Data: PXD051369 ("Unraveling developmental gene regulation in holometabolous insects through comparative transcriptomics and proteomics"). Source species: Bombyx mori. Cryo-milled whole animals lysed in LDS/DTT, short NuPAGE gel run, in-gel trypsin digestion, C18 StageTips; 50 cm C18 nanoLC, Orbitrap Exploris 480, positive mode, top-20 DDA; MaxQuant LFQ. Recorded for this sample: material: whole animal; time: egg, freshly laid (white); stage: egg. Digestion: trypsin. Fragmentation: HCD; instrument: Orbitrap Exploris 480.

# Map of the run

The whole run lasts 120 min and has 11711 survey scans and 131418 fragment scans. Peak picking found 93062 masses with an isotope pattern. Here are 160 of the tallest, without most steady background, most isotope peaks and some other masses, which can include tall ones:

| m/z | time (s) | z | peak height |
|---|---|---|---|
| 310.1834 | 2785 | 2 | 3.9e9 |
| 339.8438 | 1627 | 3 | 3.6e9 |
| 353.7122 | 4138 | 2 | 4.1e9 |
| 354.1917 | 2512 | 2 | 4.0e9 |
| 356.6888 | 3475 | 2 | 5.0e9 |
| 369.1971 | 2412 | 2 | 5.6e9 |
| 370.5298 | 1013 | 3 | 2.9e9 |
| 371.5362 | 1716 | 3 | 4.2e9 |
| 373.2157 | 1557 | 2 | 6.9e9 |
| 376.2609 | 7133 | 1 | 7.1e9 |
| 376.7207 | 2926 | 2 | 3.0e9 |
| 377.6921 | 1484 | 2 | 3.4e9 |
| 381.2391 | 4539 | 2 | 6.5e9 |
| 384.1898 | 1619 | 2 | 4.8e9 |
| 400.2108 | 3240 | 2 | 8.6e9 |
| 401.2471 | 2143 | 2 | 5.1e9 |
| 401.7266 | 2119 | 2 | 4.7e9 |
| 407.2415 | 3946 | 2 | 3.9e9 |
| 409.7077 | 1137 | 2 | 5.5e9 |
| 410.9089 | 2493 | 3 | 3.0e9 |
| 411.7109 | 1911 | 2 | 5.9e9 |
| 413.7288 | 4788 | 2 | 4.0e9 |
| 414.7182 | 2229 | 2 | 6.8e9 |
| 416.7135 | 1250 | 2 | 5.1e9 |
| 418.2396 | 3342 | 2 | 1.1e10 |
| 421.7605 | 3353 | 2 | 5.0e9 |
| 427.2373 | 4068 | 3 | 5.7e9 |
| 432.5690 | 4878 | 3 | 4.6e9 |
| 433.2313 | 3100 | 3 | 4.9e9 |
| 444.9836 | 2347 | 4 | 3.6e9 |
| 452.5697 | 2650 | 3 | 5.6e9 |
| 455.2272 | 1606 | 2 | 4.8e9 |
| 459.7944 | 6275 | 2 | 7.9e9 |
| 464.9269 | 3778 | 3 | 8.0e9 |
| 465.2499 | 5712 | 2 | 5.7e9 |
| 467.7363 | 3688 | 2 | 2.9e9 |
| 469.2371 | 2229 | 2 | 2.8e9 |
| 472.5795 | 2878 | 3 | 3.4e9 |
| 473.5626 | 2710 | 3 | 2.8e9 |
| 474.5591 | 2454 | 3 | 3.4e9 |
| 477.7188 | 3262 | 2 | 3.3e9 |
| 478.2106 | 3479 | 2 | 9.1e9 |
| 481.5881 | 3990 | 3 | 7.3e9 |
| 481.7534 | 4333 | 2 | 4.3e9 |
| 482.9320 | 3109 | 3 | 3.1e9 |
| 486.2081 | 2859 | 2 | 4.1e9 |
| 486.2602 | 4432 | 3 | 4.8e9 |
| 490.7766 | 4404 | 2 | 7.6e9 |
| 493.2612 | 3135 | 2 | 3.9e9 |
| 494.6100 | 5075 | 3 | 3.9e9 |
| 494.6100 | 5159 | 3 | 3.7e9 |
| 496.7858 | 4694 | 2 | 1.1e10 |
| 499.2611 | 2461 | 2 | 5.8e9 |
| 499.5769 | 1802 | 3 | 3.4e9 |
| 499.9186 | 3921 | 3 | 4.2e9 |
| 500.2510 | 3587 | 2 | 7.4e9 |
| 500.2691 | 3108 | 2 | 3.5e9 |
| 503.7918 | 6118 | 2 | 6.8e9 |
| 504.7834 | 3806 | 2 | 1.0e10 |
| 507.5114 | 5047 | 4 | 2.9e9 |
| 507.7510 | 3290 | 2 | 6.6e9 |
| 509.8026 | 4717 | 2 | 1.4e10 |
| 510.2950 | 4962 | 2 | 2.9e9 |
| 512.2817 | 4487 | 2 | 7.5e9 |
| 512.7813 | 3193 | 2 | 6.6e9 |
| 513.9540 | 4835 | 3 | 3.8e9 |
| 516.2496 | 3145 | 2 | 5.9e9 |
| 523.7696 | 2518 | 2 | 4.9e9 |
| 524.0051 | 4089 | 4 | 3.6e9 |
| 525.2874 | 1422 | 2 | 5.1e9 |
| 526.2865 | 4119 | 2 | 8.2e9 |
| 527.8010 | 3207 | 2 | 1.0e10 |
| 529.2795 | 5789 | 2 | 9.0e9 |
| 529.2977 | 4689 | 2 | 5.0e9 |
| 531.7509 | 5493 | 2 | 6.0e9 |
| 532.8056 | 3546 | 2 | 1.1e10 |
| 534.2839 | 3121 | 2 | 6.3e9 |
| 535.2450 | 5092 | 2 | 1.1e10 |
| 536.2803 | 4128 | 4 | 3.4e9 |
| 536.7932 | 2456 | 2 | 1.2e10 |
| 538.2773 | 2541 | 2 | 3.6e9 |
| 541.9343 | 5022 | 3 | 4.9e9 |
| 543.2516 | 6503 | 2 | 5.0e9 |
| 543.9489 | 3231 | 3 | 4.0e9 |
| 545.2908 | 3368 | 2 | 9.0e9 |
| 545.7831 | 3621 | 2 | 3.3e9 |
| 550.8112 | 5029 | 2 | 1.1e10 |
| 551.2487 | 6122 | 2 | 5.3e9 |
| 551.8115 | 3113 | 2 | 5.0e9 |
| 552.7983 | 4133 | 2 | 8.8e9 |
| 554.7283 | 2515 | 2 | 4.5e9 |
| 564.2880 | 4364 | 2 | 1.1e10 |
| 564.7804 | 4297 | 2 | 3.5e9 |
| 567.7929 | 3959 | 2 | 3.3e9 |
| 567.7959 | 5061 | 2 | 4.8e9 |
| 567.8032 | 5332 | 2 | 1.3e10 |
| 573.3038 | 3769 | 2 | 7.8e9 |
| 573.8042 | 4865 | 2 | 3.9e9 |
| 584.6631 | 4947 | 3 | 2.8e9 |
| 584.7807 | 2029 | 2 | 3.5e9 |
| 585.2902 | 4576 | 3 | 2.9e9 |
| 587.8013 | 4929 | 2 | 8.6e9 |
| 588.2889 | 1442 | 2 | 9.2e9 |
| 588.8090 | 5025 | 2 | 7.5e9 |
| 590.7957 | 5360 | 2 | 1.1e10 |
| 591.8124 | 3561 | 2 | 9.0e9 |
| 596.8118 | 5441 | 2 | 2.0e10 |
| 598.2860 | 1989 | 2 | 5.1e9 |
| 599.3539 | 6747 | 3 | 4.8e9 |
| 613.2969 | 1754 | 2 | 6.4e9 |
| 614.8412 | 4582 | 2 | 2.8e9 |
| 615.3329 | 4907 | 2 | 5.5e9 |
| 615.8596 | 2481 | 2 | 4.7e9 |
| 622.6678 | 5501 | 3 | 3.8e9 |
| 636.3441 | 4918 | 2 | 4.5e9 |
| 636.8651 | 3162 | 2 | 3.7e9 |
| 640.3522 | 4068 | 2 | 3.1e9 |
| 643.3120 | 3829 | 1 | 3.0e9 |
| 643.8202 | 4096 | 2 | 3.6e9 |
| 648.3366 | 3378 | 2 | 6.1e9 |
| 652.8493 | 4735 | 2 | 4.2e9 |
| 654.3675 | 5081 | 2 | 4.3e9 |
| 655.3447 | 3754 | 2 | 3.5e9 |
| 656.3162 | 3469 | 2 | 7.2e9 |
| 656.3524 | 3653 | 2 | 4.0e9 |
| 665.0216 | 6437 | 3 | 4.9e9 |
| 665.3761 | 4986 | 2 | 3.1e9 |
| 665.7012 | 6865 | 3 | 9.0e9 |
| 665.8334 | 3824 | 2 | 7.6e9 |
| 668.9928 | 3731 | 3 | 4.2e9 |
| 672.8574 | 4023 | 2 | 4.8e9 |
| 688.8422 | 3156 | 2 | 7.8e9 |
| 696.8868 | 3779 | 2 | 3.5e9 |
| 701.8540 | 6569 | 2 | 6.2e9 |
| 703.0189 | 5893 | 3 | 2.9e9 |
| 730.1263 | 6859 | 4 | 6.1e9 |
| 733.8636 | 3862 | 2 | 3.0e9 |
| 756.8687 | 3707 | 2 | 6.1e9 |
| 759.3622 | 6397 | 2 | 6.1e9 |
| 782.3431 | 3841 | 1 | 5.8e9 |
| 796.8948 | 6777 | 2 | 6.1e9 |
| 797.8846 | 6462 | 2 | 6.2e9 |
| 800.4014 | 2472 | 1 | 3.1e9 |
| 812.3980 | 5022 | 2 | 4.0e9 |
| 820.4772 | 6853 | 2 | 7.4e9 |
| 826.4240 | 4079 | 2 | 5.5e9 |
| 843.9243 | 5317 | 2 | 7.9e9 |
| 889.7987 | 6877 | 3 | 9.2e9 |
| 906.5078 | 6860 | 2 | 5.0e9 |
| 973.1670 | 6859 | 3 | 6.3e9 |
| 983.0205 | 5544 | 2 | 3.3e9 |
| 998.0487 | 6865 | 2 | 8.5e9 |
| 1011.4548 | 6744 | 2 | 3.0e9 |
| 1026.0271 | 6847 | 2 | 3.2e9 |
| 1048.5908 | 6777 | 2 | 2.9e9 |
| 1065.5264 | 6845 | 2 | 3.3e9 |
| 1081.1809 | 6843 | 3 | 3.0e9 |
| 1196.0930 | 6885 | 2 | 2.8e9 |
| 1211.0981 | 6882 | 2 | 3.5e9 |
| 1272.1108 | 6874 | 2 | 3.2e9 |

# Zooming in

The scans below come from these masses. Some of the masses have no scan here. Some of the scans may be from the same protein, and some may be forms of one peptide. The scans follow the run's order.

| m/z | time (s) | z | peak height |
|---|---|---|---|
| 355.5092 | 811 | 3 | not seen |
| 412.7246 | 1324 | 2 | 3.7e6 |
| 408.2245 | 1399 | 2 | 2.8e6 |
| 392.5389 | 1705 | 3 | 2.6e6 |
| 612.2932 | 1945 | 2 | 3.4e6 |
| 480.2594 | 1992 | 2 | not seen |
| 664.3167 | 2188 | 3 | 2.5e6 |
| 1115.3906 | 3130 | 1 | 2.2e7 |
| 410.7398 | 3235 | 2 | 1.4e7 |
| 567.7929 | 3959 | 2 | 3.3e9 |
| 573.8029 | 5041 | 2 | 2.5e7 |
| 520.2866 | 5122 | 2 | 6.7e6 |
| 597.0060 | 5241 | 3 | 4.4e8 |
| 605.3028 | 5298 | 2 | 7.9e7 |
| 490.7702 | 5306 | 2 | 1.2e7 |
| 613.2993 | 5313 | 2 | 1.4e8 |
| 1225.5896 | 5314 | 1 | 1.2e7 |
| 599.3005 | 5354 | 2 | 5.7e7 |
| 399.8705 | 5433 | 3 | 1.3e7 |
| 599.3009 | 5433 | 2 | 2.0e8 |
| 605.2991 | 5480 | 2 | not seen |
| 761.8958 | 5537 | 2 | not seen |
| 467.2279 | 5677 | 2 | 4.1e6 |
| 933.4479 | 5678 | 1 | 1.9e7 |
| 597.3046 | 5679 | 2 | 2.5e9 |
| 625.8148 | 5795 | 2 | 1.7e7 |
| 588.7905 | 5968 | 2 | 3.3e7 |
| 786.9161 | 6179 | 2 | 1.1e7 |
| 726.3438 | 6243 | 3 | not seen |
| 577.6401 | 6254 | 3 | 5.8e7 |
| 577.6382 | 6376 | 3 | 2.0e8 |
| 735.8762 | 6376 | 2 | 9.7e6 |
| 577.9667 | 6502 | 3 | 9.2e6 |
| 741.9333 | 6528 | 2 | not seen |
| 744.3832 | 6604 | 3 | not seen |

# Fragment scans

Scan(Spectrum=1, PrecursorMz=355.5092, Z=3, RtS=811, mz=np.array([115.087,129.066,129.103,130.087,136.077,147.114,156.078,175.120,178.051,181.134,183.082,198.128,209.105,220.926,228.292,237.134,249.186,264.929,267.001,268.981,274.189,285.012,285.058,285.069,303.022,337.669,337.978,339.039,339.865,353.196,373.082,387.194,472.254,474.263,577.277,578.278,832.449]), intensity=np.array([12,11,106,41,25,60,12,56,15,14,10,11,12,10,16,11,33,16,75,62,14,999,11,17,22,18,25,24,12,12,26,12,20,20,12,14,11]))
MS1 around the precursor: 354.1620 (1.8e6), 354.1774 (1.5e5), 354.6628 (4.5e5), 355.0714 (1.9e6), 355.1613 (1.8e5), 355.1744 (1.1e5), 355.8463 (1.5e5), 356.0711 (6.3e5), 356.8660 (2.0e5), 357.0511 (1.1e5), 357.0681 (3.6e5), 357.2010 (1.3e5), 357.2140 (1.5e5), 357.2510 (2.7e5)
Peak labels: none made
Hits: not identified

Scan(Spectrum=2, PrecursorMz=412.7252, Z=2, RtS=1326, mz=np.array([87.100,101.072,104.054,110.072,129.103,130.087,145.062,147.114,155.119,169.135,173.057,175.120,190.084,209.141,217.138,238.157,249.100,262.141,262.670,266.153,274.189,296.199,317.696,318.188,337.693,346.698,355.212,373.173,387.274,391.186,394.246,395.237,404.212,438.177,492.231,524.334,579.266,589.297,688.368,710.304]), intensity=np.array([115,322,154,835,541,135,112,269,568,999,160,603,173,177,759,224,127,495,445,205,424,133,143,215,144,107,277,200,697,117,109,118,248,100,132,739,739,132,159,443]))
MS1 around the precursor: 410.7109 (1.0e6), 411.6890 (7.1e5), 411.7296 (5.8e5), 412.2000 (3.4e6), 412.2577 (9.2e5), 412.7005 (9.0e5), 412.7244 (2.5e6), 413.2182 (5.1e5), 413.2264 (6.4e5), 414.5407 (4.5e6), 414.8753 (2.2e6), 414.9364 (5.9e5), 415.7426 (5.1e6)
Peak labels: y1 +R = 175.120, y2 +V = 274.189, y3 +I = 387.274, y4 +H = 524.334, y4^2 = 262.670, b4 = 438.177, y5-H2O^2 = 318.188, y6-H2O^2 = 346.698, prec-NH3^2 = 404.212, H immonium = 110.072
Hits:
1) NGEHIVR (probable)

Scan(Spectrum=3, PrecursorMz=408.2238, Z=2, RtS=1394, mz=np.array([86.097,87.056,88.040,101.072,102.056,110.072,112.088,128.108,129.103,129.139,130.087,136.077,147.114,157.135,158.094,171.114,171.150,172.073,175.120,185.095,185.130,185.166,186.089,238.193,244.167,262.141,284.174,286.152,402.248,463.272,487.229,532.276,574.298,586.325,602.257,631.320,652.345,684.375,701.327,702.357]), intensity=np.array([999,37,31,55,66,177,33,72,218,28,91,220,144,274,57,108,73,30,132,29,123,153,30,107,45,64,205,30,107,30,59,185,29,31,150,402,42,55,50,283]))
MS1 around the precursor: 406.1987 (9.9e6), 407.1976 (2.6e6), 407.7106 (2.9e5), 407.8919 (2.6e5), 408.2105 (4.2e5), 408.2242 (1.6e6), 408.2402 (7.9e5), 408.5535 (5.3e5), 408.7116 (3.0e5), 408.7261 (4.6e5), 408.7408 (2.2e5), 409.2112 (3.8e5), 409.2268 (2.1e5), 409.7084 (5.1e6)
Peak labels: y1 +R = 175.120, y3 +VQ = 402.248, y5 +GD = 574.298, y6 +G = 631.320, y7 +A = 702.357, b2 +LA = 185.130, y1-NH3 = 158.094, y2-NH3 = 286.152, a2 = 157.135, internal AGG = 186.089, L/I immonium = 86.097, D immonium = 88.040, Q immonium = 101.072, R-NH3 immonium = 112.088
Hits:
1) LAGGDVQR (confident)

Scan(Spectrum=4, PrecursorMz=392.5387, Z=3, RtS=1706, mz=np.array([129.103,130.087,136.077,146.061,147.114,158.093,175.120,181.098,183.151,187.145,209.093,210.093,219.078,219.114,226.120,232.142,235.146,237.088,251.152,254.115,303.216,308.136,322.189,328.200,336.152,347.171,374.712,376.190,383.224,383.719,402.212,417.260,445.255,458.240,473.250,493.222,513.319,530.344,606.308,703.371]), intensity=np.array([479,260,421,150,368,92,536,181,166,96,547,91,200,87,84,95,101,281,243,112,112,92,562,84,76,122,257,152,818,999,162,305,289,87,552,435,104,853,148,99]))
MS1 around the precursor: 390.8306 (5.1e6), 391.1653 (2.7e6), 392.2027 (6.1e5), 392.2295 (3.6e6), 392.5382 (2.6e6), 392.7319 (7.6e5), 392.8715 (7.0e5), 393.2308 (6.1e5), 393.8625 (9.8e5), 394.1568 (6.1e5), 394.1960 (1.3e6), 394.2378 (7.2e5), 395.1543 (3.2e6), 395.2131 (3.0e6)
Peak labels: y1 +R = 175.120, y4 +SAC[Carbamidomethyl] = 493.222, y5 +L = 606.308, b4 = 402.212, b5 +A = 473.250, y1-NH3 = 158.093, a5 = 445.255
Hits:
1) RSTGAPLSAC[Carbamidomethyl]R (confident)

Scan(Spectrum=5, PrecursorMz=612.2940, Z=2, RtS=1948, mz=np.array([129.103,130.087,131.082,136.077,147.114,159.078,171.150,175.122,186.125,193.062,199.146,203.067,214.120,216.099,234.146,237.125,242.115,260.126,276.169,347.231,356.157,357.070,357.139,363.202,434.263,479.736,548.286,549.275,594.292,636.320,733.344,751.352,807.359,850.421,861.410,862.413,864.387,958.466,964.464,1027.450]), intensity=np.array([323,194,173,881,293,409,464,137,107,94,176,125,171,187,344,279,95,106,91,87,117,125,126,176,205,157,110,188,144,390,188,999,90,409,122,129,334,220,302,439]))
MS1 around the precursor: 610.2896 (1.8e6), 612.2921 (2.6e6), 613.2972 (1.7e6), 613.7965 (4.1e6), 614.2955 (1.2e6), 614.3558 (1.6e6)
Peak labels: y1 +K = 147.114, y2 +S = 234.146, y3 +L = 347.231, y4 +S = 434.263, y6 +SD = 636.320, y7 +D = 751.352, y8 +V = 850.421, y9 +N = 964.464, b2 +TG = 159.078, b3 +T = 260.126, y1-H2O = 129.103, y1-NH3 = 130.087, y7-H2O = 733.344, b3-H2O = 242.115, b4-H2O = 356.157, b4-NH3 = 357.139, a2 = 131.082, internal NV-CO = 186.125, internal DS = 203.067, internal NV = 214.120, internal TN = 216.099
Hits:
1) TGTNVDSDSLSK (confident)

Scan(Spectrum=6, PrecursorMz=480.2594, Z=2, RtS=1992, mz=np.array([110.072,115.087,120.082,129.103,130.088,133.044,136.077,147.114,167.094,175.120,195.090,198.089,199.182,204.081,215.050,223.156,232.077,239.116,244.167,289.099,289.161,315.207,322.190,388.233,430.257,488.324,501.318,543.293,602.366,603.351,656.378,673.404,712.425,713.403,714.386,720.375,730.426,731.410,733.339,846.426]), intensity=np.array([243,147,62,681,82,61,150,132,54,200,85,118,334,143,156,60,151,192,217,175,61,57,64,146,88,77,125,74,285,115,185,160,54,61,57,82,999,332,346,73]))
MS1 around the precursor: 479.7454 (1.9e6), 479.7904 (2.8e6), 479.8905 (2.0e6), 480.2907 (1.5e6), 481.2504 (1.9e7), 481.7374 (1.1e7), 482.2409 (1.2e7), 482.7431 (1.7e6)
Peak labels: y1 +K = 147.114, y2 +P = 244.167, y3 +A = 315.207, y7 = 733.339, y8 +I = 846.426, y1-H2O = 129.103, y1-NH3 = 130.088, a2 = 199.182
Hits:
1) IISSEDAPK (confident)

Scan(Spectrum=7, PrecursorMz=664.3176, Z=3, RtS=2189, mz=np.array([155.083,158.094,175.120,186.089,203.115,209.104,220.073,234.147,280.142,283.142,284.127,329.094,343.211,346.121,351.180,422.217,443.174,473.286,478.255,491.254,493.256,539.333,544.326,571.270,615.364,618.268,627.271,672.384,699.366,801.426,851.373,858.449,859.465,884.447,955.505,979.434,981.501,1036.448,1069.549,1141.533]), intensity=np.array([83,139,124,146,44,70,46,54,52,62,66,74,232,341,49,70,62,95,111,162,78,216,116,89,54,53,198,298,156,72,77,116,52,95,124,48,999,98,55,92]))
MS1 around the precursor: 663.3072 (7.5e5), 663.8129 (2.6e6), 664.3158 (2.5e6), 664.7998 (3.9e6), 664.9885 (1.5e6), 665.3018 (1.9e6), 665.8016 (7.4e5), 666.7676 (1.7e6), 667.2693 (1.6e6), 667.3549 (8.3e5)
Peak labels: y1 +R = 175.120, y5 = 473.286, y6 +A = 544.326, y7 +A = 615.364, y8 +G = 672.384, y9 +E = 801.426, y10 +G = 858.449, y11 +P = 955.505, y11^2 = 478.255, y13 +GG = 1069.549, b2 +AH = 209.104, b3 +A = 280.142, b4 +A = 351.180, b5 +A = 422.217, b6 +A = 493.256, b10 = 851.373, b12 +AG = 979.434, b13 +G = 1036.448, y1-NH3 = 158.094, internal AGG = 186.089, internal AGGP = 283.142, internal PGE = 284.127
Hits:
1) AHAAAAGEGDAGGPGEGAAGAAVR (confident)

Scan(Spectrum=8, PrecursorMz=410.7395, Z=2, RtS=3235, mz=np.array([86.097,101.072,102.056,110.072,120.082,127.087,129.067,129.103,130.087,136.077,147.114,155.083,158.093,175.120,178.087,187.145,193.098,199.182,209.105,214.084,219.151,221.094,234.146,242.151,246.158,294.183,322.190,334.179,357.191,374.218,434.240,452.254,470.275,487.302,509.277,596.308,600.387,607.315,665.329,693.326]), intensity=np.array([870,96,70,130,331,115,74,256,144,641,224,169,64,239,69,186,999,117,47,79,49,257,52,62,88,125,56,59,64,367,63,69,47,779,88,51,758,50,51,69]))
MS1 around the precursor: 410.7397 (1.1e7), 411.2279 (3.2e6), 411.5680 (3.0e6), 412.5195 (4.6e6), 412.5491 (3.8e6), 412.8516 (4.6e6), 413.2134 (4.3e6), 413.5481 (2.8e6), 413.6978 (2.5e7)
Peak labels: y1 +R = 175.120, y2 +A = 246.158, y3 +Q = 374.218, y4 +L = 487.302, y5 +L = 600.387, b2 +GY = 221.094, b3 +L = 334.179, y1-NH3 = 158.093, y3-NH3 = 357.191, y4-NH3 = 470.275, a2 = 193.098, internal LQ = 242.151, L/I immonium = 86.097, Q immonium = 101.072, Y immonium = 136.077
Hits:
1) GYLLQAR (probable)

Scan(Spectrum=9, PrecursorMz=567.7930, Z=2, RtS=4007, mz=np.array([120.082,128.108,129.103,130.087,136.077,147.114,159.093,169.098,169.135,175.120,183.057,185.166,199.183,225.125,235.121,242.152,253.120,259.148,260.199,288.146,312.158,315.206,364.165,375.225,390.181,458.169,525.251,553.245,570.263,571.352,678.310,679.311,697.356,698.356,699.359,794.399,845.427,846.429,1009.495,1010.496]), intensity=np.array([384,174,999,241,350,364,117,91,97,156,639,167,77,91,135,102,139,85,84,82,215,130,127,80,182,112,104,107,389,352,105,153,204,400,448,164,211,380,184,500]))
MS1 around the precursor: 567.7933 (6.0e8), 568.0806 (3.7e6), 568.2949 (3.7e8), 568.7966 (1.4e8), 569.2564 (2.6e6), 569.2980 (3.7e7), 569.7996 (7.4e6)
Peak labels: none made
Hits: no confident match

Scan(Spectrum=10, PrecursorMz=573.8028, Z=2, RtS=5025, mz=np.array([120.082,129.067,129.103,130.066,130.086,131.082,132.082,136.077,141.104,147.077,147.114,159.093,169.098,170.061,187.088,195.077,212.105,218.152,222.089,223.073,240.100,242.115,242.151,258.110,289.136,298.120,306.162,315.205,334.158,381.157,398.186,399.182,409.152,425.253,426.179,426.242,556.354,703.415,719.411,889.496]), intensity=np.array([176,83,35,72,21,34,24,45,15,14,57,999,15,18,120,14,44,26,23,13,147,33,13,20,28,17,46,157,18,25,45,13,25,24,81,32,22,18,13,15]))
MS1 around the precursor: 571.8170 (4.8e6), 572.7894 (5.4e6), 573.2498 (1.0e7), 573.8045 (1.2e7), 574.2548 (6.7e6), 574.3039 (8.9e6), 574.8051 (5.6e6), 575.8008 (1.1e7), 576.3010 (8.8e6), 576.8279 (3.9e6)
Peak labels: y1 +K = 147.114, y2 +A = 218.152, y3 +P = 315.205, y5 +LQ = 556.354, y6 +F = 703.415, y7 +W = 889.496, b2 +EQ = 258.110, y1-H2O = 129.103, y1-NH3 = 130.086, y4-H2O = 425.253, y4-NH3 = 426.242, b2-H2O = 240.100, b3-H2O = 426.179, internal PA-CO = 141.104, internal PA = 169.098, internal LQ = 242.151, internal WF-CO = 306.162, internal WF = 334.158, F immonium = 120.082, W immonium = 159.093
Hits:
1) EQWFLQPAK (confident)

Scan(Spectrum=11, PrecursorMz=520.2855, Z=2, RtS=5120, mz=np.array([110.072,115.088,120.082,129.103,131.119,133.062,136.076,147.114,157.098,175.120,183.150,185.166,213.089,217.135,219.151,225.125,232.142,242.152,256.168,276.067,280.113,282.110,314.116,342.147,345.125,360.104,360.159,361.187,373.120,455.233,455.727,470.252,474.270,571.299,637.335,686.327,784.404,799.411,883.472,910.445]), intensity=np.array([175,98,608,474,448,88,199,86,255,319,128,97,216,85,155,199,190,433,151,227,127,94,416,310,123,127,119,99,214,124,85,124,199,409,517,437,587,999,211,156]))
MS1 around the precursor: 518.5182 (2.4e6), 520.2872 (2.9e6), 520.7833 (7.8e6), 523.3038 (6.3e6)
Peak labels: y1 +R = 175.120, y2 +G = 232.142, y3 +E = 361.187, y4 +L = 474.270, y5 +Y = 637.335, y6 +F = 784.404, y7 +V = 883.472, b2 +GV = 157.098, b3 +V = 256.168, a2 = 129.103, F immonium = 120.082, Y immonium = 136.076
Hits:
1) GVVFYLEGR (confident)

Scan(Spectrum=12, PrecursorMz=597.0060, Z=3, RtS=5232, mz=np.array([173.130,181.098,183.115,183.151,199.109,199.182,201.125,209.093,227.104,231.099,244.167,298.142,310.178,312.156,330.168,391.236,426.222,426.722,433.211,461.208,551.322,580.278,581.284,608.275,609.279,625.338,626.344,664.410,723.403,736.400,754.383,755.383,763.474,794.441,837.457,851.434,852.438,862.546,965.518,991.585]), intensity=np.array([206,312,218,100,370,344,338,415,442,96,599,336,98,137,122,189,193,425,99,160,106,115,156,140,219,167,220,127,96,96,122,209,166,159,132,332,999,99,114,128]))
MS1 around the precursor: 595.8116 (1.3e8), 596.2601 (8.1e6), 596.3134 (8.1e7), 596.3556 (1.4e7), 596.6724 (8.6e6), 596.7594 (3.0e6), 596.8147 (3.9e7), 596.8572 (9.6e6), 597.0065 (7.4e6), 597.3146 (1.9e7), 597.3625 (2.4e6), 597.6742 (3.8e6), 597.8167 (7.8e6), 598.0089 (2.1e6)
Peak labels: none made
Hits: no reliable match

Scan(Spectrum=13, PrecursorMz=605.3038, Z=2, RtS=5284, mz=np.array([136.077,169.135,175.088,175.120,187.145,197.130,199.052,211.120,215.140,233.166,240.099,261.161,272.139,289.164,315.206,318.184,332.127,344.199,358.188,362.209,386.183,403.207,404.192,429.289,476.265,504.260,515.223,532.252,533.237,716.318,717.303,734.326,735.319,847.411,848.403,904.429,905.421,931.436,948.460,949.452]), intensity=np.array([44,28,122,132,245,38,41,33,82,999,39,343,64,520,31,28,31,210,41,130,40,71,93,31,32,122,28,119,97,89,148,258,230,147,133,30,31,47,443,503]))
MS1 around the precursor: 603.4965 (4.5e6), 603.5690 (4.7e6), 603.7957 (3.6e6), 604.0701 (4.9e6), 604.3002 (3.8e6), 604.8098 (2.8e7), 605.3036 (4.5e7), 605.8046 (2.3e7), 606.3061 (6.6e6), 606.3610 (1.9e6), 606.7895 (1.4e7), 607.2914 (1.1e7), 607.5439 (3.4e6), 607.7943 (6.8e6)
Peak labels: y1 +R = 175.120, y2 +N = 289.164, y3 +D = 404.192, y4 +E = 533.237, y5 +W[Oxidation] = 735.319, y6 +L = 848.403, y7 +T = 949.452, b2 +FI = 261.161, b3 +T = 362.209, y2-NH3 = 272.139, y3-H2O = 386.183, y4-H2O = 515.223, y5-H2O = 717.303, y7-H2O = 931.436, b3-H2O = 344.199, a2 = 233.166, internal IT-CO = 187.145, internal IT-H2O = 197.130, internal IT = 215.140, internal W[Oxidation]E = 332.127
Hits:
1) FITLW[Oxidation]EDNR (probable)

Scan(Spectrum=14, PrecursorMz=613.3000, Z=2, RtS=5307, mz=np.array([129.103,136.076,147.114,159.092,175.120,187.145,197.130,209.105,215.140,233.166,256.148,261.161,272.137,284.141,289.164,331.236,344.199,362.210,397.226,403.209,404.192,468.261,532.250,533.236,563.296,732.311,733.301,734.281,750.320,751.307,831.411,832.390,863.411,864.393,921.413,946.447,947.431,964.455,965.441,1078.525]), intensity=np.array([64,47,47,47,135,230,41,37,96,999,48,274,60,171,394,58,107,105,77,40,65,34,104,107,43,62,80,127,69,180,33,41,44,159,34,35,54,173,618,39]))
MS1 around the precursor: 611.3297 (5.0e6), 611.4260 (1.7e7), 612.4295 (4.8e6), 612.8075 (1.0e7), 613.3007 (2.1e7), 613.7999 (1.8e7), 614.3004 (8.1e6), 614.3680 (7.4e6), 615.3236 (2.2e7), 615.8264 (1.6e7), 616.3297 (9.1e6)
Compared with scan 13, this peptide measures about 15.99 Da heavier. The peaks in common include that scan's b2, b3, y1, y2, y3 and y4. Moved by the same mass: that scan's y5 to 751.307, y6 to 864.393, y7 to 965.441.
Peak labels: y1 +R = 175.120, y2 +N = 289.164, y3 +D = 404.192, y4 +E = 533.236, y5 +W[Dioxidation] = 751.307, y6 +L = 864.393, y7 +T = 965.441, y8 +I = 1078.525, b2 +FI = 261.161, b3 +T = 362.210, y2-NH3 = 272.137, y5-H2O = 733.301, y5-NH3 = 734.281, y7-H2O = 947.431, b3-H2O = 344.199, a2 = 233.166, internal IT-CO = 187.145, internal IT-H2O = 197.130, internal IT = 215.140, W immonium = 159.092
Hits:
1) FITLW[Dioxidation]EDNR (probable)

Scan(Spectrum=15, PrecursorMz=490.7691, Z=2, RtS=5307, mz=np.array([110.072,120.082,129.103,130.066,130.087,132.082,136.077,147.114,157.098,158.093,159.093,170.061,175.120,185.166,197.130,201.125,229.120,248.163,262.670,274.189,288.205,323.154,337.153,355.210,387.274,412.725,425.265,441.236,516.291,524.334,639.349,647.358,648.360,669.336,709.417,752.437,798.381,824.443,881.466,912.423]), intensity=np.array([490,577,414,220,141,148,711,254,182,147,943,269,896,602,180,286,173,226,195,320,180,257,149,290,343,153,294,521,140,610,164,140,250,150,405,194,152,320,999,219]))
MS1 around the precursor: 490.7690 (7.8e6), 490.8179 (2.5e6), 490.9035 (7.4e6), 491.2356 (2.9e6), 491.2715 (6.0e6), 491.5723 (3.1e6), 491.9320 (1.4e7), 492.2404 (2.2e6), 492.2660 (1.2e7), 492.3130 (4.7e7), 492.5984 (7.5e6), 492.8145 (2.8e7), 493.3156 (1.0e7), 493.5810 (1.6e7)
Relative to scan 2, this peptide measures about 156.09 Da heavier. Recurring here: scan 2's y1, y2, y3, y4 and y4^2.
Peak labels: y1 +R = 175.120, y2 +V = 274.189, y3 +I = 387.274, y4 +H = 524.334, y4^2 = 262.670, y7 +NGE = 824.443, y7^2 = 412.725, y8 +G = 881.466, y8^2 = 441.236, b2 +VG = 157.098, y1-NH3 = 158.093, a2 = 129.103, H immonium = 110.072
Hits:
1) VGNGEHIVR (confident)

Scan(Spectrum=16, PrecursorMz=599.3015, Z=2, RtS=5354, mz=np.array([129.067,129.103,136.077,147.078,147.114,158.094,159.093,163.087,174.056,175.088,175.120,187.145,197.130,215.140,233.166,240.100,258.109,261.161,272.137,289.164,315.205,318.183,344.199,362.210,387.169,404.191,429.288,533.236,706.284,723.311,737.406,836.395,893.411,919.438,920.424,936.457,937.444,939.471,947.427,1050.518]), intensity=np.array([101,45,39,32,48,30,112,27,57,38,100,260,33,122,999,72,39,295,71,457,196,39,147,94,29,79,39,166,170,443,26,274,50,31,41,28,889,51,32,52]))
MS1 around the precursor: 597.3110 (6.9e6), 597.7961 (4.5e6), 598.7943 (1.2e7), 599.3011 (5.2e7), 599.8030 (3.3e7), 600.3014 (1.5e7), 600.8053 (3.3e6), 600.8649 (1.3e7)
Relative to scan 13, the neutral mass is about 12.00 Da lighter. Recurring here: that scan's b2, b3, y1, y2, y3 and y4. Moved by the same mass: that scan's y5 to 723.311, y6 to 836.395, y7 to 937.444.
Peak labels: y1 +R = 175.120, y2 +N = 289.164, y3 +D = 404.191, y4 +E = 533.236, y5 +W[Trp->Kynurenin] = 723.311, y6 +L = 836.395, y7 +T = 937.444, b2 +FI = 261.161, b3 +T = 362.210, y1-NH3 = 158.094, y2-NH3 = 272.137, y3-NH3 = 387.169, y5-NH3 = 706.284, y7-H2O = 919.438, y7-NH3 = 920.424, b3-H2O = 344.199, a2 = 233.166, internal IT-CO = 187.145, internal IT-H2O = 197.130, internal IT = 215.140, W immonium = 159.093
Hits:
1) FITLW[Trp->Kynurenin]EDNR (probable)

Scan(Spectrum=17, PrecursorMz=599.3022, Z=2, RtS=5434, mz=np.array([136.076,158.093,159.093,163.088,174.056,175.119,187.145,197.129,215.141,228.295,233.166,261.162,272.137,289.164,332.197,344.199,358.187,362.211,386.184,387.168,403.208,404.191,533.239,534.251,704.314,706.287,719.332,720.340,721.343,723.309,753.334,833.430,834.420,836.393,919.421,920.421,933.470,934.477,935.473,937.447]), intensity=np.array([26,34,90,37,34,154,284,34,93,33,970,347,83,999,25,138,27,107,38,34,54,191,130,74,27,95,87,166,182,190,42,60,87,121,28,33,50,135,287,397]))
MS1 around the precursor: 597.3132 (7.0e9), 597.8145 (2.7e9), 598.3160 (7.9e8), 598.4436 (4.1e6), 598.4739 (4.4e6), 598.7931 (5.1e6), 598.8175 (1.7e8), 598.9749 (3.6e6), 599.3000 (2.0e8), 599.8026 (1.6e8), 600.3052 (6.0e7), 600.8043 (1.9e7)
Same precursor as scan 16. Recurring here: scan 16's b3, y1, y2, y3, y4, y5, y6 and y7.
Peak labels: y1 +R = 175.119, y2 +N = 289.164, y3 +D = 404.191, y4 +E = 533.239, y5 +W[Trp->Kynurenin] = 723.309, y6 +L = 836.393, y7 +T = 937.447, b2 +FI = 261.162, b3 +T = 362.211, y1-NH3 = 158.093, y2-NH3 = 272.137, y3-H2O = 386.184, y3-NH3 = 387.168, y5-NH3 = 706.287, y7-NH3 = 920.421, b3-H2O = 344.199, a2 = 233.166, internal IT-CO = 187.145, internal IT-H2O = 197.129, internal IT = 215.141, W immonium = 159.093
Hits:
1) FITLW[Trp->Kynurenin]EDNR (probable)

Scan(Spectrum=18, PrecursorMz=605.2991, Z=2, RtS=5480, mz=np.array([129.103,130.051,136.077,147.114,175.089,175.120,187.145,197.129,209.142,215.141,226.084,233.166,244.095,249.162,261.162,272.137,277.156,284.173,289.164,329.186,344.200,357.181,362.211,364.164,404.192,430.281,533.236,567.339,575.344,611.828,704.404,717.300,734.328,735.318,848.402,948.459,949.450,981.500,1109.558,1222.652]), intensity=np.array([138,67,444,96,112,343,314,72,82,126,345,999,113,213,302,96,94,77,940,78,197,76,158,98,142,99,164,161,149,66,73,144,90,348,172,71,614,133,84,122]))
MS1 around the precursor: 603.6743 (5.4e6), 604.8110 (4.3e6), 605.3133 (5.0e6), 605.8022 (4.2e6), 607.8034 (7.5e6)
The same precursor as scan 13, but 3 min later. Recurring here: scan 13's b3, y1, y2, y3, y4, y5, y6 and y7.
Peak labels: y1 +R = 175.120, y2 +N = 289.164, y3 +D = 404.192, y4 +E = 533.236, y5 +W[Oxidation] = 735.318, y6 +L = 848.402, y7 +T = 949.450, b2 +FI = 261.162, b3 +T = 362.211, y2-NH3 = 272.137, y5-H2O = 717.300, b3-H2O = 344.200, a2 = 233.166, internal IT-CO = 187.145, internal IT-H2O = 197.129, internal IT = 215.141
Hits:
1) FITLW[Oxidation]EDNR (probable)

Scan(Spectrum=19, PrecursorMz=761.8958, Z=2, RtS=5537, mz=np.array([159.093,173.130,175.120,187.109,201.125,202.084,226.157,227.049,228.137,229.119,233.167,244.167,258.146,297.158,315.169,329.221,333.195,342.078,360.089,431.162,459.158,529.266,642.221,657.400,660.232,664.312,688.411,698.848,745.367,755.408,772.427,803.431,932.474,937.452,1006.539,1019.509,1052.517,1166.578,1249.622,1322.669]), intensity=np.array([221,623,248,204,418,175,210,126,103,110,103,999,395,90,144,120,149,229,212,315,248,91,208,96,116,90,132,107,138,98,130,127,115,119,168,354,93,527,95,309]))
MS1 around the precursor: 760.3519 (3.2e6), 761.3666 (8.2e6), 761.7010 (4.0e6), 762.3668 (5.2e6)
Peak labels: y1 +R = 175.120, y6 = 688.411, y7 +D = 803.431, y8 +E = 932.474, y9 +S = 1019.509, y10 +F = 1166.578, y12 +GV = 1322.669, b2 +TV = 201.125, b3 +G = 258.146, a2 = 173.130
Hits:
1) TVGVFSEDAVTELR (confident)

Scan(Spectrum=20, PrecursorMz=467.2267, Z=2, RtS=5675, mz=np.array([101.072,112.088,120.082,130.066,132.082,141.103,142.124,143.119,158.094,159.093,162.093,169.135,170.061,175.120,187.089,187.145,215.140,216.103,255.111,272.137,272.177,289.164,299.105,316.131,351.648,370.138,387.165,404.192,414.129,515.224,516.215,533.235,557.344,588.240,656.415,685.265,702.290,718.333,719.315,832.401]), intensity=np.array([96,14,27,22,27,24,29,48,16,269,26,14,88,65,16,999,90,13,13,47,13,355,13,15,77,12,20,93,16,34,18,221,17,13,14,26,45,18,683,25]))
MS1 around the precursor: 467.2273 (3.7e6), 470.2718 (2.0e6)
Relative to scan 16, the neutral mass is about 264.15 Da lighter. Shared peaks include scan 16's y1, y2, y3 and y4.
Peak labels: y1 +R = 175.120, y2 +N = 289.164, y3 +D = 404.192, y4 +E = 533.235, y5 +W = 719.315, y6 +L = 832.401, b2 +TL = 215.140, y1-NH3 = 158.094, y2-NH3 = 272.137, y3-NH3 = 387.165, y4-H2O = 515.224, y5-NH3 = 702.290, y5-NH3^2 = 351.648, a2 = 187.145, internal WE = 316.131, R-NH3 immonium = 112.088, W immonium = 159.093
Hits:
1) TLWEDNR (confident)

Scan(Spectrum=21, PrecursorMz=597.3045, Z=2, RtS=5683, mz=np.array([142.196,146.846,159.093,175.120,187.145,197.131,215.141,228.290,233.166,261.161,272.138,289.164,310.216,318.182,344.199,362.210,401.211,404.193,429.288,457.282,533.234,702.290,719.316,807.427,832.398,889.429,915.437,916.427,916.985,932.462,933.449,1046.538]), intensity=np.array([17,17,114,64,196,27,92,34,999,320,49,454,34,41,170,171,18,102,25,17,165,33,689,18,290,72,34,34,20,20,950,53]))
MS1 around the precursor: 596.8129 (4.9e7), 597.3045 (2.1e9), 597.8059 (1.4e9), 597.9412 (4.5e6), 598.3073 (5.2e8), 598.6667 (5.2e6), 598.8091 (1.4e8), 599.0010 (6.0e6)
Compared with scan 16, the neutral mass is about 3.99 Da lighter. Shared peaks include that scan's b2, b3, y1, y2, y3 and y4. Moved by the same mass: scan 16's y5 to 719.316, y6 to 832.398, y7 to 933.449.
Peak labels: y1 +R = 175.120, y2 +N = 289.164, y3 +D = 404.193, y4 +E = 533.234, y5 +W = 719.316, y6 +L = 832.398, y7 +T = 933.449, y8 +I = 1046.538, b2 +FI = 261.161, b3 +T = 362.210, y2-NH3 = 272.138, y5-NH3 = 702.290, y7-H2O = 915.437, y7-NH3 = 916.427, b3-H2O = 344.199, b4-H2O = 457.282, a2 = 233.166, internal IT-CO = 187.145, internal IT-H2O = 197.131, internal IT = 215.141, W immonium = 159.093
Hits:
1) FITLWEDNR (confident)

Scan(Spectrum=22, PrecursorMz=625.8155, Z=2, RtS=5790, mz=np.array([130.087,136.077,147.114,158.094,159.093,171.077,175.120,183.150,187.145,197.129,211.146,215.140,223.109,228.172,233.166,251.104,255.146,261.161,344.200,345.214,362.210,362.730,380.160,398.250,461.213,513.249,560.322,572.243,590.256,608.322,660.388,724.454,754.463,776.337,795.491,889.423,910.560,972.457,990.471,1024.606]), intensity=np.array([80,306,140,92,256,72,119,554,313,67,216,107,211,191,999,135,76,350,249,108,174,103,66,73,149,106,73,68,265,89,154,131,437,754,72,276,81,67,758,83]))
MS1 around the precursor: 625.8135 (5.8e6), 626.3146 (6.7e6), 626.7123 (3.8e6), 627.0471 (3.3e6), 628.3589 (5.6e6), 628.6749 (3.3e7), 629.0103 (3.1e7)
Compared with scan 21, the neutral mass is about 57.02 Da heavier. Recurring here: scan 21's b2, b3 and y1. Moved by the same mass: scan 21's y3 to 461.213, y4 to 590.256, y5 to 776.337, y6 to 889.423, y7 to 990.471.
Peak labels: y1 +R = 175.120, y3 +D[Carbamidomethyl]N = 461.213, y4 +E = 590.256, y5 +W = 776.337, y6 +L = 889.423, y7 +T = 990.471, b2 +FI = 261.161, b3 +T = 362.210, y1-NH3 = 158.094, y4-H2O = 572.243, y5-NH3^2 = 380.160, y7-H2O = 972.457, b3-H2O = 344.200, a2 = 233.166, internal IT-CO = 187.145, internal IT-H2O = 197.129, internal IT = 215.140, W immonium = 159.093
Hits:
1) FITLWED[Carbamidomethyl]NR (likely)

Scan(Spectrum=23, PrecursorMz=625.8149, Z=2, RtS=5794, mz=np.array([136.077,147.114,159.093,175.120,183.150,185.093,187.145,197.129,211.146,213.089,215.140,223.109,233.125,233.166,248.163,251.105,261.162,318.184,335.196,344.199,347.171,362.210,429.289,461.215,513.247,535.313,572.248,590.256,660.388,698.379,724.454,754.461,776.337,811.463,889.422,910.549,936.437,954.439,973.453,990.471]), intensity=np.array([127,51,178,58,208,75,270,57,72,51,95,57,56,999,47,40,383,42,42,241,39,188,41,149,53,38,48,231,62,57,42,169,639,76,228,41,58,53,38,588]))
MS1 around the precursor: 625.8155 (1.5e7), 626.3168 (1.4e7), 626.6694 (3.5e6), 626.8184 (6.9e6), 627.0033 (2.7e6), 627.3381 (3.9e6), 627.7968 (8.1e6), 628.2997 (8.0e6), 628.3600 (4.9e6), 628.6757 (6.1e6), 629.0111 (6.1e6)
Relative to scan 21, this peptide measures about 57.02 Da heavier. Shared peaks include scan 21's b2, b3 and y1. Shifted by that mass: that scan's y3 to 461.215, y4 to 590.256, y5 to 776.337, y6 to 889.422, y7 to 990.471.
Peak labels: y1 +R = 175.120, y3 +D[Carbamidomethyl]N = 461.215, y4 +E = 590.256, y5 +W = 776.337, y6 +L = 889.422, y7 +T = 990.471, b2 +FI = 261.162, b3 +T = 362.210, y4-H2O = 572.248, b3-H2O = 344.199, a2 = 233.166, internal IT-CO = 187.145, internal IT-H2O = 197.129, internal IT = 215.140, W immonium = 159.093
Hits:
1) FITLWED[Carbamidomethyl]NR (likely)

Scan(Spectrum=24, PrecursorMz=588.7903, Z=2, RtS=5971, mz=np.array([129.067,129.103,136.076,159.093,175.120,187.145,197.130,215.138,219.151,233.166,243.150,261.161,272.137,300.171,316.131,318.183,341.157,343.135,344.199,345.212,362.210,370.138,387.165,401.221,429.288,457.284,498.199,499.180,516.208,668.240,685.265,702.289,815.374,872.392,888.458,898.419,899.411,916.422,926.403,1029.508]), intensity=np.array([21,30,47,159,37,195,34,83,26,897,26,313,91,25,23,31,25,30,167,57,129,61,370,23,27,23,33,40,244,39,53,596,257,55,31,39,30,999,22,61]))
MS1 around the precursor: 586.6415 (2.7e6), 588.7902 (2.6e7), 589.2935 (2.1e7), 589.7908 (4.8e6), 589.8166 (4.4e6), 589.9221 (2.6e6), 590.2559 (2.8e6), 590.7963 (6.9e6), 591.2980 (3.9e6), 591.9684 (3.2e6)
Compared with scan 21, this peptide measures about 17.03 Da lighter. Recurring here: that scan's b2, b3 and y1. Moved by the same mass: that scan's y2 to 272.137, y3 to 387.165, y4 to 516.208, y5 to 702.289, y6 to 815.374.
Peak labels: y1 +R = 175.120, y2 +N[Ammonia-loss] = 272.137, y3 +D = 387.165, y4 +E = 516.208, y5 +W = 702.289, y6 +L = 815.374, y7 +T = 916.422, y8 +I = 1029.508, b2 +FI = 261.161, b3 +T = 362.210, y3-NH3 = 370.138, y4-H2O = 498.199, y4-NH3 = 499.180, y5-NH3 = 685.265, y5-NH3^2 = 343.135, y7-H2O = 898.419, b2-H2O = 243.150, b3-H2O = 344.199, b4-H2O = 457.284, a2 = 233.166, internal LW = 300.171, internal WE = 316.131, internal TLW = 401.221, W immonium = 159.093
Hits:
1) FITLWEDN[Ammonia-loss]R (likely)

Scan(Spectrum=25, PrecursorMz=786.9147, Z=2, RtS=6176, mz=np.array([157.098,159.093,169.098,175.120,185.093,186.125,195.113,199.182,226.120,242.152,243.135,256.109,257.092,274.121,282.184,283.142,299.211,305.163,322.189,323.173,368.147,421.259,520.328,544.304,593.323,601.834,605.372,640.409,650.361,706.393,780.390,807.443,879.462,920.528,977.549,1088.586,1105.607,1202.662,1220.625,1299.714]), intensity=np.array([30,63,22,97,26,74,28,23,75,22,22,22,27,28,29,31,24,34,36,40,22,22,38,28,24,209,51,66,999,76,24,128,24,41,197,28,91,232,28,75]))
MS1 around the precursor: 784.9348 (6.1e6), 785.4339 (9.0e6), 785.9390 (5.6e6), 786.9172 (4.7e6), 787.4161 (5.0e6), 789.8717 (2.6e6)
Peak labels: y1 +R = 175.120, y2 +F = 322.189, y3 +V = 421.259, y4 +V = 520.328, y6 +GE = 706.393, y7 +T = 807.443, y8 +L = 920.528, y9 +G = 977.549, y10 +Q = 1105.607, y11 +P = 1202.662, y11^2 = 601.834, y12 +P = 1299.714, y12^2 = 650.361, b2 +WS = 274.121, y2-NH3 = 305.163, y10-NH3 = 1088.586, y10-H2O^2 = 544.304, y11-NH3^2 = 593.323, b2-H2O = 256.109, internal SP-CO = 157.098, internal SP = 185.093, internal PP = 195.113, internal PQ = 226.120, internal PQG = 283.142, internal PPQ = 323.173, W immonium = 159.093
Hits:
1) WSPPQGLTGEVVFR (confident)

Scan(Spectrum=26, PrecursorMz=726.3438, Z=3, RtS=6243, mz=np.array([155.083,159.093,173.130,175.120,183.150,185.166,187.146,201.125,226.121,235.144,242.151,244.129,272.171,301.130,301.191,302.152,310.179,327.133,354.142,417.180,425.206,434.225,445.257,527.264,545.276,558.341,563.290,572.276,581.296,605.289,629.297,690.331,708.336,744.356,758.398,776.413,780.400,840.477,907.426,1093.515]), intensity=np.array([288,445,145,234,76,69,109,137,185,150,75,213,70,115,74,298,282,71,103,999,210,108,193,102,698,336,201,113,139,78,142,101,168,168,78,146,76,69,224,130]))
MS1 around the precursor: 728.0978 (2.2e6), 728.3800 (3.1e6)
Peak labels: y4 = 434.225, y5 +F = 581.296, y6 +Y = 744.356, y7 +Y = 907.426, y8 +W = 1093.515, b3 +DTH = 354.142, y2-H2O = 244.129, y5-H2O = 563.290, b11-H2O^2 = 708.336, internal PDN = 327.133, W immonium = 159.093
Hits:
1) DTHYKPDNLWYYFTADK (probable)

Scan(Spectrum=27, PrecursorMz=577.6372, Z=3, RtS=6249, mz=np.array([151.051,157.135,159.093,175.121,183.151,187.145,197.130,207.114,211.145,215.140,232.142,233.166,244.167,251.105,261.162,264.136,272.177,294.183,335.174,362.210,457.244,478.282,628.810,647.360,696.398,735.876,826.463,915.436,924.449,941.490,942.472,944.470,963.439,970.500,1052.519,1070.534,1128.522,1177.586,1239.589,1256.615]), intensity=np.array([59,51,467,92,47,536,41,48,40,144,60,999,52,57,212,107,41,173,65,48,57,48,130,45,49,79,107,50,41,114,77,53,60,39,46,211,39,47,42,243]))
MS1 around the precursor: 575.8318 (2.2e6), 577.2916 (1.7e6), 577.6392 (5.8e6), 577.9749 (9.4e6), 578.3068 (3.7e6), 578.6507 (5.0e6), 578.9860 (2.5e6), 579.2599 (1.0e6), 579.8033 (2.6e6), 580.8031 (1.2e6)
Against scan 21, the neutral mass is about 537.30 Da heavier. Shared peaks include that scan's b2 and b3. Moved by the same mass: scan 21's y2 to 826.463 (y6 here), y3 to 941.490 (y7 here), y4 to 1070.534 (y8 here), y5 to 1256.615 (y9 here).
Peak labels: y2 +FK = 294.183, y3 +Y = 457.244, y6 +NRV = 826.463, y7 +D = 941.490, y8 +E = 1070.534, y9 +W = 1256.615, y9^2 = 628.810, y11^2 +TL = 735.876, b2 +FI = 261.162, b3 +T = 362.210, y8-H2O = 1052.519, y9-NH3 = 1239.589, a2 = 233.166, internal IT-CO = 187.145, internal IT-H2O = 197.130, internal IT = 215.140, W immonium = 159.093
Hits:
1) FITLWEDNRVYFK (confident)

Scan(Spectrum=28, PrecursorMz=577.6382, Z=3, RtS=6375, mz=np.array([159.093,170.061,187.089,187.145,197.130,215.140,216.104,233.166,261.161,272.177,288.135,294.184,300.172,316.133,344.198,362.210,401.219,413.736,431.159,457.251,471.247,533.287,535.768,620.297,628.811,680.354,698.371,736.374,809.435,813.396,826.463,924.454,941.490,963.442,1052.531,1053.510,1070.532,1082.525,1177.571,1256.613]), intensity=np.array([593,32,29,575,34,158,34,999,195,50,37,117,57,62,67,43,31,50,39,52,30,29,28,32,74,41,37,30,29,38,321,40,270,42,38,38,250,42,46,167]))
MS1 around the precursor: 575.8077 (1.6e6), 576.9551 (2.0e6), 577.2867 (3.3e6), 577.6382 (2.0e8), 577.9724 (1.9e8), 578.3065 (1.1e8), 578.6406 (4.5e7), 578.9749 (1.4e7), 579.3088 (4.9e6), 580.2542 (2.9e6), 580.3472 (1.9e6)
Same precursor as scan 27, but 2 min later. Recurring here: scan 27's b3, y2, y3, y6, y7, y8, y9 and y9^2.
Peak labels: y2 +FK = 294.184, y3 +Y = 457.251, y6 +NRV = 826.463, y6^2 = 413.736, y7 +D = 941.490, y7^2 = 471.247, y8 +E = 1070.532, y8^2 = 535.768, y9 +W = 1256.613, y9^2 = 628.811, b2 +FI = 261.161, b3 +T = 362.210, y6-NH3 = 809.435, y7-NH3 = 924.454, y8-H2O = 1052.531, y8-NH3 = 1053.510, y9-NH3^2 = 620.297, b3-H2O = 344.198, a2 = 233.166, internal IT-CO = 187.145, internal IT-H2O = 197.130, internal IT = 215.140, internal LW-CO = 272.177, internal WE-CO = 288.135, internal LW = 300.172, internal WE = 316.133, internal TLW = 401.219, internal WED = 431.159, internal NRVY = 533.287, W immonium = 159.093
Hits:
1) FITLWEDNRVYFK (confident)

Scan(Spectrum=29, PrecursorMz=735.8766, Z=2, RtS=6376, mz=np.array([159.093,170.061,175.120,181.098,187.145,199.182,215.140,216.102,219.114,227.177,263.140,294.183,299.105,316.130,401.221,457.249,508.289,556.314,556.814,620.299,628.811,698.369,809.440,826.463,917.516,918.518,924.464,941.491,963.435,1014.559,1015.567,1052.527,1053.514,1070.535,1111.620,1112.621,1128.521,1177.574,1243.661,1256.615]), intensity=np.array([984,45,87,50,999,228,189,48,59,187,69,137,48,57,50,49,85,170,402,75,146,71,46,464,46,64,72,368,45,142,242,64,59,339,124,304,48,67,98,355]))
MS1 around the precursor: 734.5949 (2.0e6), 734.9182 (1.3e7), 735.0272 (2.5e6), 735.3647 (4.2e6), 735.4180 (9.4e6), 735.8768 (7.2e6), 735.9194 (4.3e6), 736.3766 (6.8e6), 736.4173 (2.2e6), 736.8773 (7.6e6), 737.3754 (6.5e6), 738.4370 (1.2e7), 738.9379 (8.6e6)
Relative to scan 27, this peptide measures about 260.15 Da lighter. The peaks in common include that scan's y2, y3, y6, y7, y8, y9 and y9^2.
Peak labels: y2 +FK = 294.183, y3 +Y = 457.249, y4 +V = 556.314, y6 +NR = 826.463, y7 +D = 941.491, y8 +E = 1070.535, y9 +W = 1256.615, y9^2 = 628.811, b2 +TL = 215.140, b3 +W = 401.221, b9 = 1177.574, y6-NH3 = 809.440, y7-NH3 = 924.464, y8-H2O = 1052.527, y8-NH3 = 1053.514, y9-NH3^2 = 620.299, a2 = 187.145, internal VY = 263.140, internal WE = 316.130, W immonium = 159.093
Hits:
1) TLWEDNRVYFK (confident)

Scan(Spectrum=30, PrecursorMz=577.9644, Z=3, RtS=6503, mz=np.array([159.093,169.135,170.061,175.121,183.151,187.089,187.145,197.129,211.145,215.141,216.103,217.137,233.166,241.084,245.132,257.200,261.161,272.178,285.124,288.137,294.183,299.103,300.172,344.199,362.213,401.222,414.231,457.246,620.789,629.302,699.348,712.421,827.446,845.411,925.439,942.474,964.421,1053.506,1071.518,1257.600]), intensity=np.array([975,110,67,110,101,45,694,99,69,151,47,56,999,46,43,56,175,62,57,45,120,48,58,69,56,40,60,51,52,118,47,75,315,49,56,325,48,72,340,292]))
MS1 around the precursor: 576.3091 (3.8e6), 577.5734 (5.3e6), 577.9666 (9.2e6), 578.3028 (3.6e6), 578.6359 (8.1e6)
Relative to scan 28, this peptide measures about 0.98 Da heavier. Shared peaks include that scan's b2, b3, y2 and y3. Shifted by that mass, divided by the ion's charge: scan 28's y6 to 827.446, y6^2 to 414.231, y7 to 942.474, y8 to 1071.518, y9 to 1257.600.
Peak labels: y2 +FK = 294.183, y3 +Y = 457.246, y5 +RV = 712.421, y6 +N[Deamidated] = 827.446, y6^2 = 414.231, y7 +D = 942.474, y8 +E = 1071.518, y9 +W = 1257.600, y9^2 = 629.302, b2 +FI = 261.161, b3 +T = 362.213, y7-NH3 = 925.439, y8-H2O = 1053.506, y9-NH3^2 = 620.789, b3-H2O = 344.199, a2 = 233.166, internal IT-CO = 187.145, internal IT-H2O = 197.129, internal IT = 215.141, internal LW-CO = 272.178, internal LW = 300.172, internal TLW = 401.222, W immonium = 159.093
Hits:
1) FITLWEDN[Deamidated]RVYFK (confident)

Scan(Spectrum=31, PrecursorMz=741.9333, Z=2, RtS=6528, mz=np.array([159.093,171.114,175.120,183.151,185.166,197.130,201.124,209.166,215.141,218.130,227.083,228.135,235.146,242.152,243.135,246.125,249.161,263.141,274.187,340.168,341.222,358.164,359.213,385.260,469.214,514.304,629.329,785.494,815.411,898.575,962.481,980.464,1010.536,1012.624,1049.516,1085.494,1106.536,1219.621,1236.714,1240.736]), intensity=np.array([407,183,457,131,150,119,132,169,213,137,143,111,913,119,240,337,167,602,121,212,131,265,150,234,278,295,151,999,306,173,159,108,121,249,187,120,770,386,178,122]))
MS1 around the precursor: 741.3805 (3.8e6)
Peak labels: y1 +R = 175.120, y7 = 785.494, y8 +L = 898.575, y9 +N = 1012.624, y11 +DL = 1240.736, b2 +LE = 243.135, b3 +D = 358.164, a2 = 215.141, internal LNL = 341.222
Hits:
1) LEDLNLPLTVVTR (confident)

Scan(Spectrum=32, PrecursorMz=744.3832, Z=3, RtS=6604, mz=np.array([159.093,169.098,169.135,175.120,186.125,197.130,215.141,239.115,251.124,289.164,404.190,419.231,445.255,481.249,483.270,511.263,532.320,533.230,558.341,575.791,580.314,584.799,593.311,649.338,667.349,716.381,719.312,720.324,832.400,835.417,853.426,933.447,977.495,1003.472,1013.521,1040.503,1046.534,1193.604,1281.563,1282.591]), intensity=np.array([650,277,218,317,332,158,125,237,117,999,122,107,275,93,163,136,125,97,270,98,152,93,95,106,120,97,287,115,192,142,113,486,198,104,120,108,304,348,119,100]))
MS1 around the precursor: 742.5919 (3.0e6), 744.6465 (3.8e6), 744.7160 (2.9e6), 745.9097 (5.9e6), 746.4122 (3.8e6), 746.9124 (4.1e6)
Against scan 21, this peptide measures about 1037.53 Da heavier. Recurring here: that scan's y1, y2, y3, y4, y5, y6, y7 and y8.
Peak labels: y1 +R = 175.120, y2 +N = 289.164, y3 +D = 404.190, y4 +E = 533.230, y5 +W = 719.312, y6 +L = 832.400, y7 +T = 933.447, y8 +I = 1046.534, y9 +F = 1193.604, b2 +HT = 239.115, b4 +EL = 481.249, b5 +V = 580.314, b6 +S = 667.349, b7 +W = 853.426, b9^2 +K[Carbamidomethyl]F = 593.311, b6-H2O = 649.338, b7-H2O = 835.417, b8-NH3^2 = 511.263, b9-NH3^2 = 584.799, internal IT-H2O = 197.130, internal IT = 215.141, W immonium = 159.093
Hits:
1) HTELVSWK[Carbamidomethyl]FITLWEDNR (probable)

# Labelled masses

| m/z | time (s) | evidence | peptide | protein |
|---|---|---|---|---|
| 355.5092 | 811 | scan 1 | no label | - |
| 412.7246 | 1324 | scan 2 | NGEHIVR | Uncharacterized protein (A0A8R1WFA7) |
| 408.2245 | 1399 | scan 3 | LAGGDVQR | Apoptosis-inducing factor 1, mitochondrial (A0A8R2R495) |
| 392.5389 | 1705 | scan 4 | RSTGAPLSAC[Carbamidomethyl]R | Putative defense protein (Q008X1) |
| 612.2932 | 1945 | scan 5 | TGTNVDSDSLSK | Caspase-1 (Q8I9V7) |
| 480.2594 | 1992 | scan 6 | IISSEDAPK | Apoptosis-inducing factor 1, mitochondrial (A0A8R2R495) |
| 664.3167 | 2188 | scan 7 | AHAAAAGEGDAGGPGEGAAGAAVR | Apoptosis-inducing factor 1, mitochondrial (A0A8R2R495) |
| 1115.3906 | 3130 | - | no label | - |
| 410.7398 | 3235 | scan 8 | GYLLQAR | Putative defense protein (Q008X1) |
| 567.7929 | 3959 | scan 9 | no label | - |
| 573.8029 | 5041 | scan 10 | EQWFLQPAK | Uncharacterized protein (A0A8R1WFA7) |
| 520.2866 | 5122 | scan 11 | GVVFYLEGR | Apoptosis-inducing factor 1, mitochondrial (A0A8R2R495) |
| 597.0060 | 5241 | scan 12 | no label | - |
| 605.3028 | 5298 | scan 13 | FITLW[Oxidation]EDNR | Uncharacterized protein (A0A8R1WFA7) |
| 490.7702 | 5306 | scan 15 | VGNGEHIVR | Uncharacterized protein (A0A8R1WFA7) |
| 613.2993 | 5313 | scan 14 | FITLW[Dioxidation]EDNR | Uncharacterized protein (A0A8R1WFA7) |
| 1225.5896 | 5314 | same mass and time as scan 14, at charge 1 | FITLW[Dioxidation]EDNR | Uncharacterized protein (A0A8R1WFA7) |
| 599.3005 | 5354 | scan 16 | FITLW[Trp->Kynurenin]EDNR | Uncharacterized protein (A0A8R1WFA7) |
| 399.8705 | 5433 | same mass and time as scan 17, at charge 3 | FITLW[Trp->Kynurenin]EDNR | Uncharacterized protein (A0A8R1WFA7) |
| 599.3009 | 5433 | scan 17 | FITLW[Trp->Kynurenin]EDNR | Uncharacterized protein (A0A8R1WFA7) |
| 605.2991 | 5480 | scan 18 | FITLW[Oxidation]EDNR | Uncharacterized protein (A0A8R1WFA7) |
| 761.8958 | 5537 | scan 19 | TVGVFSEDAVTELR | Apoptosis-inducing factor 1, mitochondrial (A0A8R2R495) |
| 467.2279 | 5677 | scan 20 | TLWEDNR | Uncharacterized protein (A0A8R1WFA7) |
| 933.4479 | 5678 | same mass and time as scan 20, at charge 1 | TLWEDNR | Uncharacterized protein (A0A8R1WFA7) |
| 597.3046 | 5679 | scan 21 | FITLWEDNR | Uncharacterized protein (A0A8R1WFA7) |
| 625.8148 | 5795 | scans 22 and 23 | FITLWED[Carbamidomethyl]NR (uncertain) | Uncharacterized protein (A0A8R1WFA7), if the peptide is right |
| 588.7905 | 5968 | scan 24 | FITLWEDN[Ammonia-loss]R (uncertain) | Uncharacterized protein (A0A8R1WFA7), if the peptide is right |
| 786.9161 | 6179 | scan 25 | WSPPQGLTGEVVFR | Putative defense protein (Q008X1) |
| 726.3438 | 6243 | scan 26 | DTHYKPDNLWYYFTADK | Caspase-1 (Q8I9V7) |
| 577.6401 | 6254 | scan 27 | FITLWEDNRVYFK | Uncharacterized protein (A0A8R1WFA7) |
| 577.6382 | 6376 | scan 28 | FITLWEDNRVYFK | Uncharacterized protein (A0A8R1WFA7) |
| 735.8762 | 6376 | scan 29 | TLWEDNRVYFK | Uncharacterized protein (A0A8R1WFA7) |
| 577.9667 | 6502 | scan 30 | FITLWEDN[Deamidated]RVYFK | Uncharacterized protein (A0A8R1WFA7) |
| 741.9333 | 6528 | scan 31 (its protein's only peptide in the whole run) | LEDLNLPLTVVTR | DNA polymerase epsilon subunit 3 (A0A075DA16) (rests on one peptide) |
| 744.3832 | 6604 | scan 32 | HTELVSWK[Carbamidomethyl]FITLWEDNR | Uncharacterized protein (A0A8R1WFA7) |

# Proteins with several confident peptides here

- Scans 2, 10, 13, 14, 15, 16, 17, 18, 20, 21, 27, 28, 29, 30 and 32: 8 peptides of Uncharacterized protein (A0A8R1WFA7). These scans cover residues 86-94, 143-163 and 199-207 of its 264 residues. Scans 22, 23 and 24 may belong here too.
- Scans 3, 6, 7, 11 and 19: 5 peptides of Apoptosis-inducing factor 1, mitochondrial (A0A8R2R495). These scans cover residues 118-126, 315-322, 529-566 and 580-588 of its 630 residues.
- Scans 4, 8 and 25: 3 peptides of Putative defense protein (Q008X1). These scans cover residues 24-34, 81-87 and 135-148 of its 171 residues.
- Scans 5 and 26: 2 peptides of Caspase-1 (692604, Q8I9V7). These scans cover residues 77-88 and 143-159 of its 293 residues.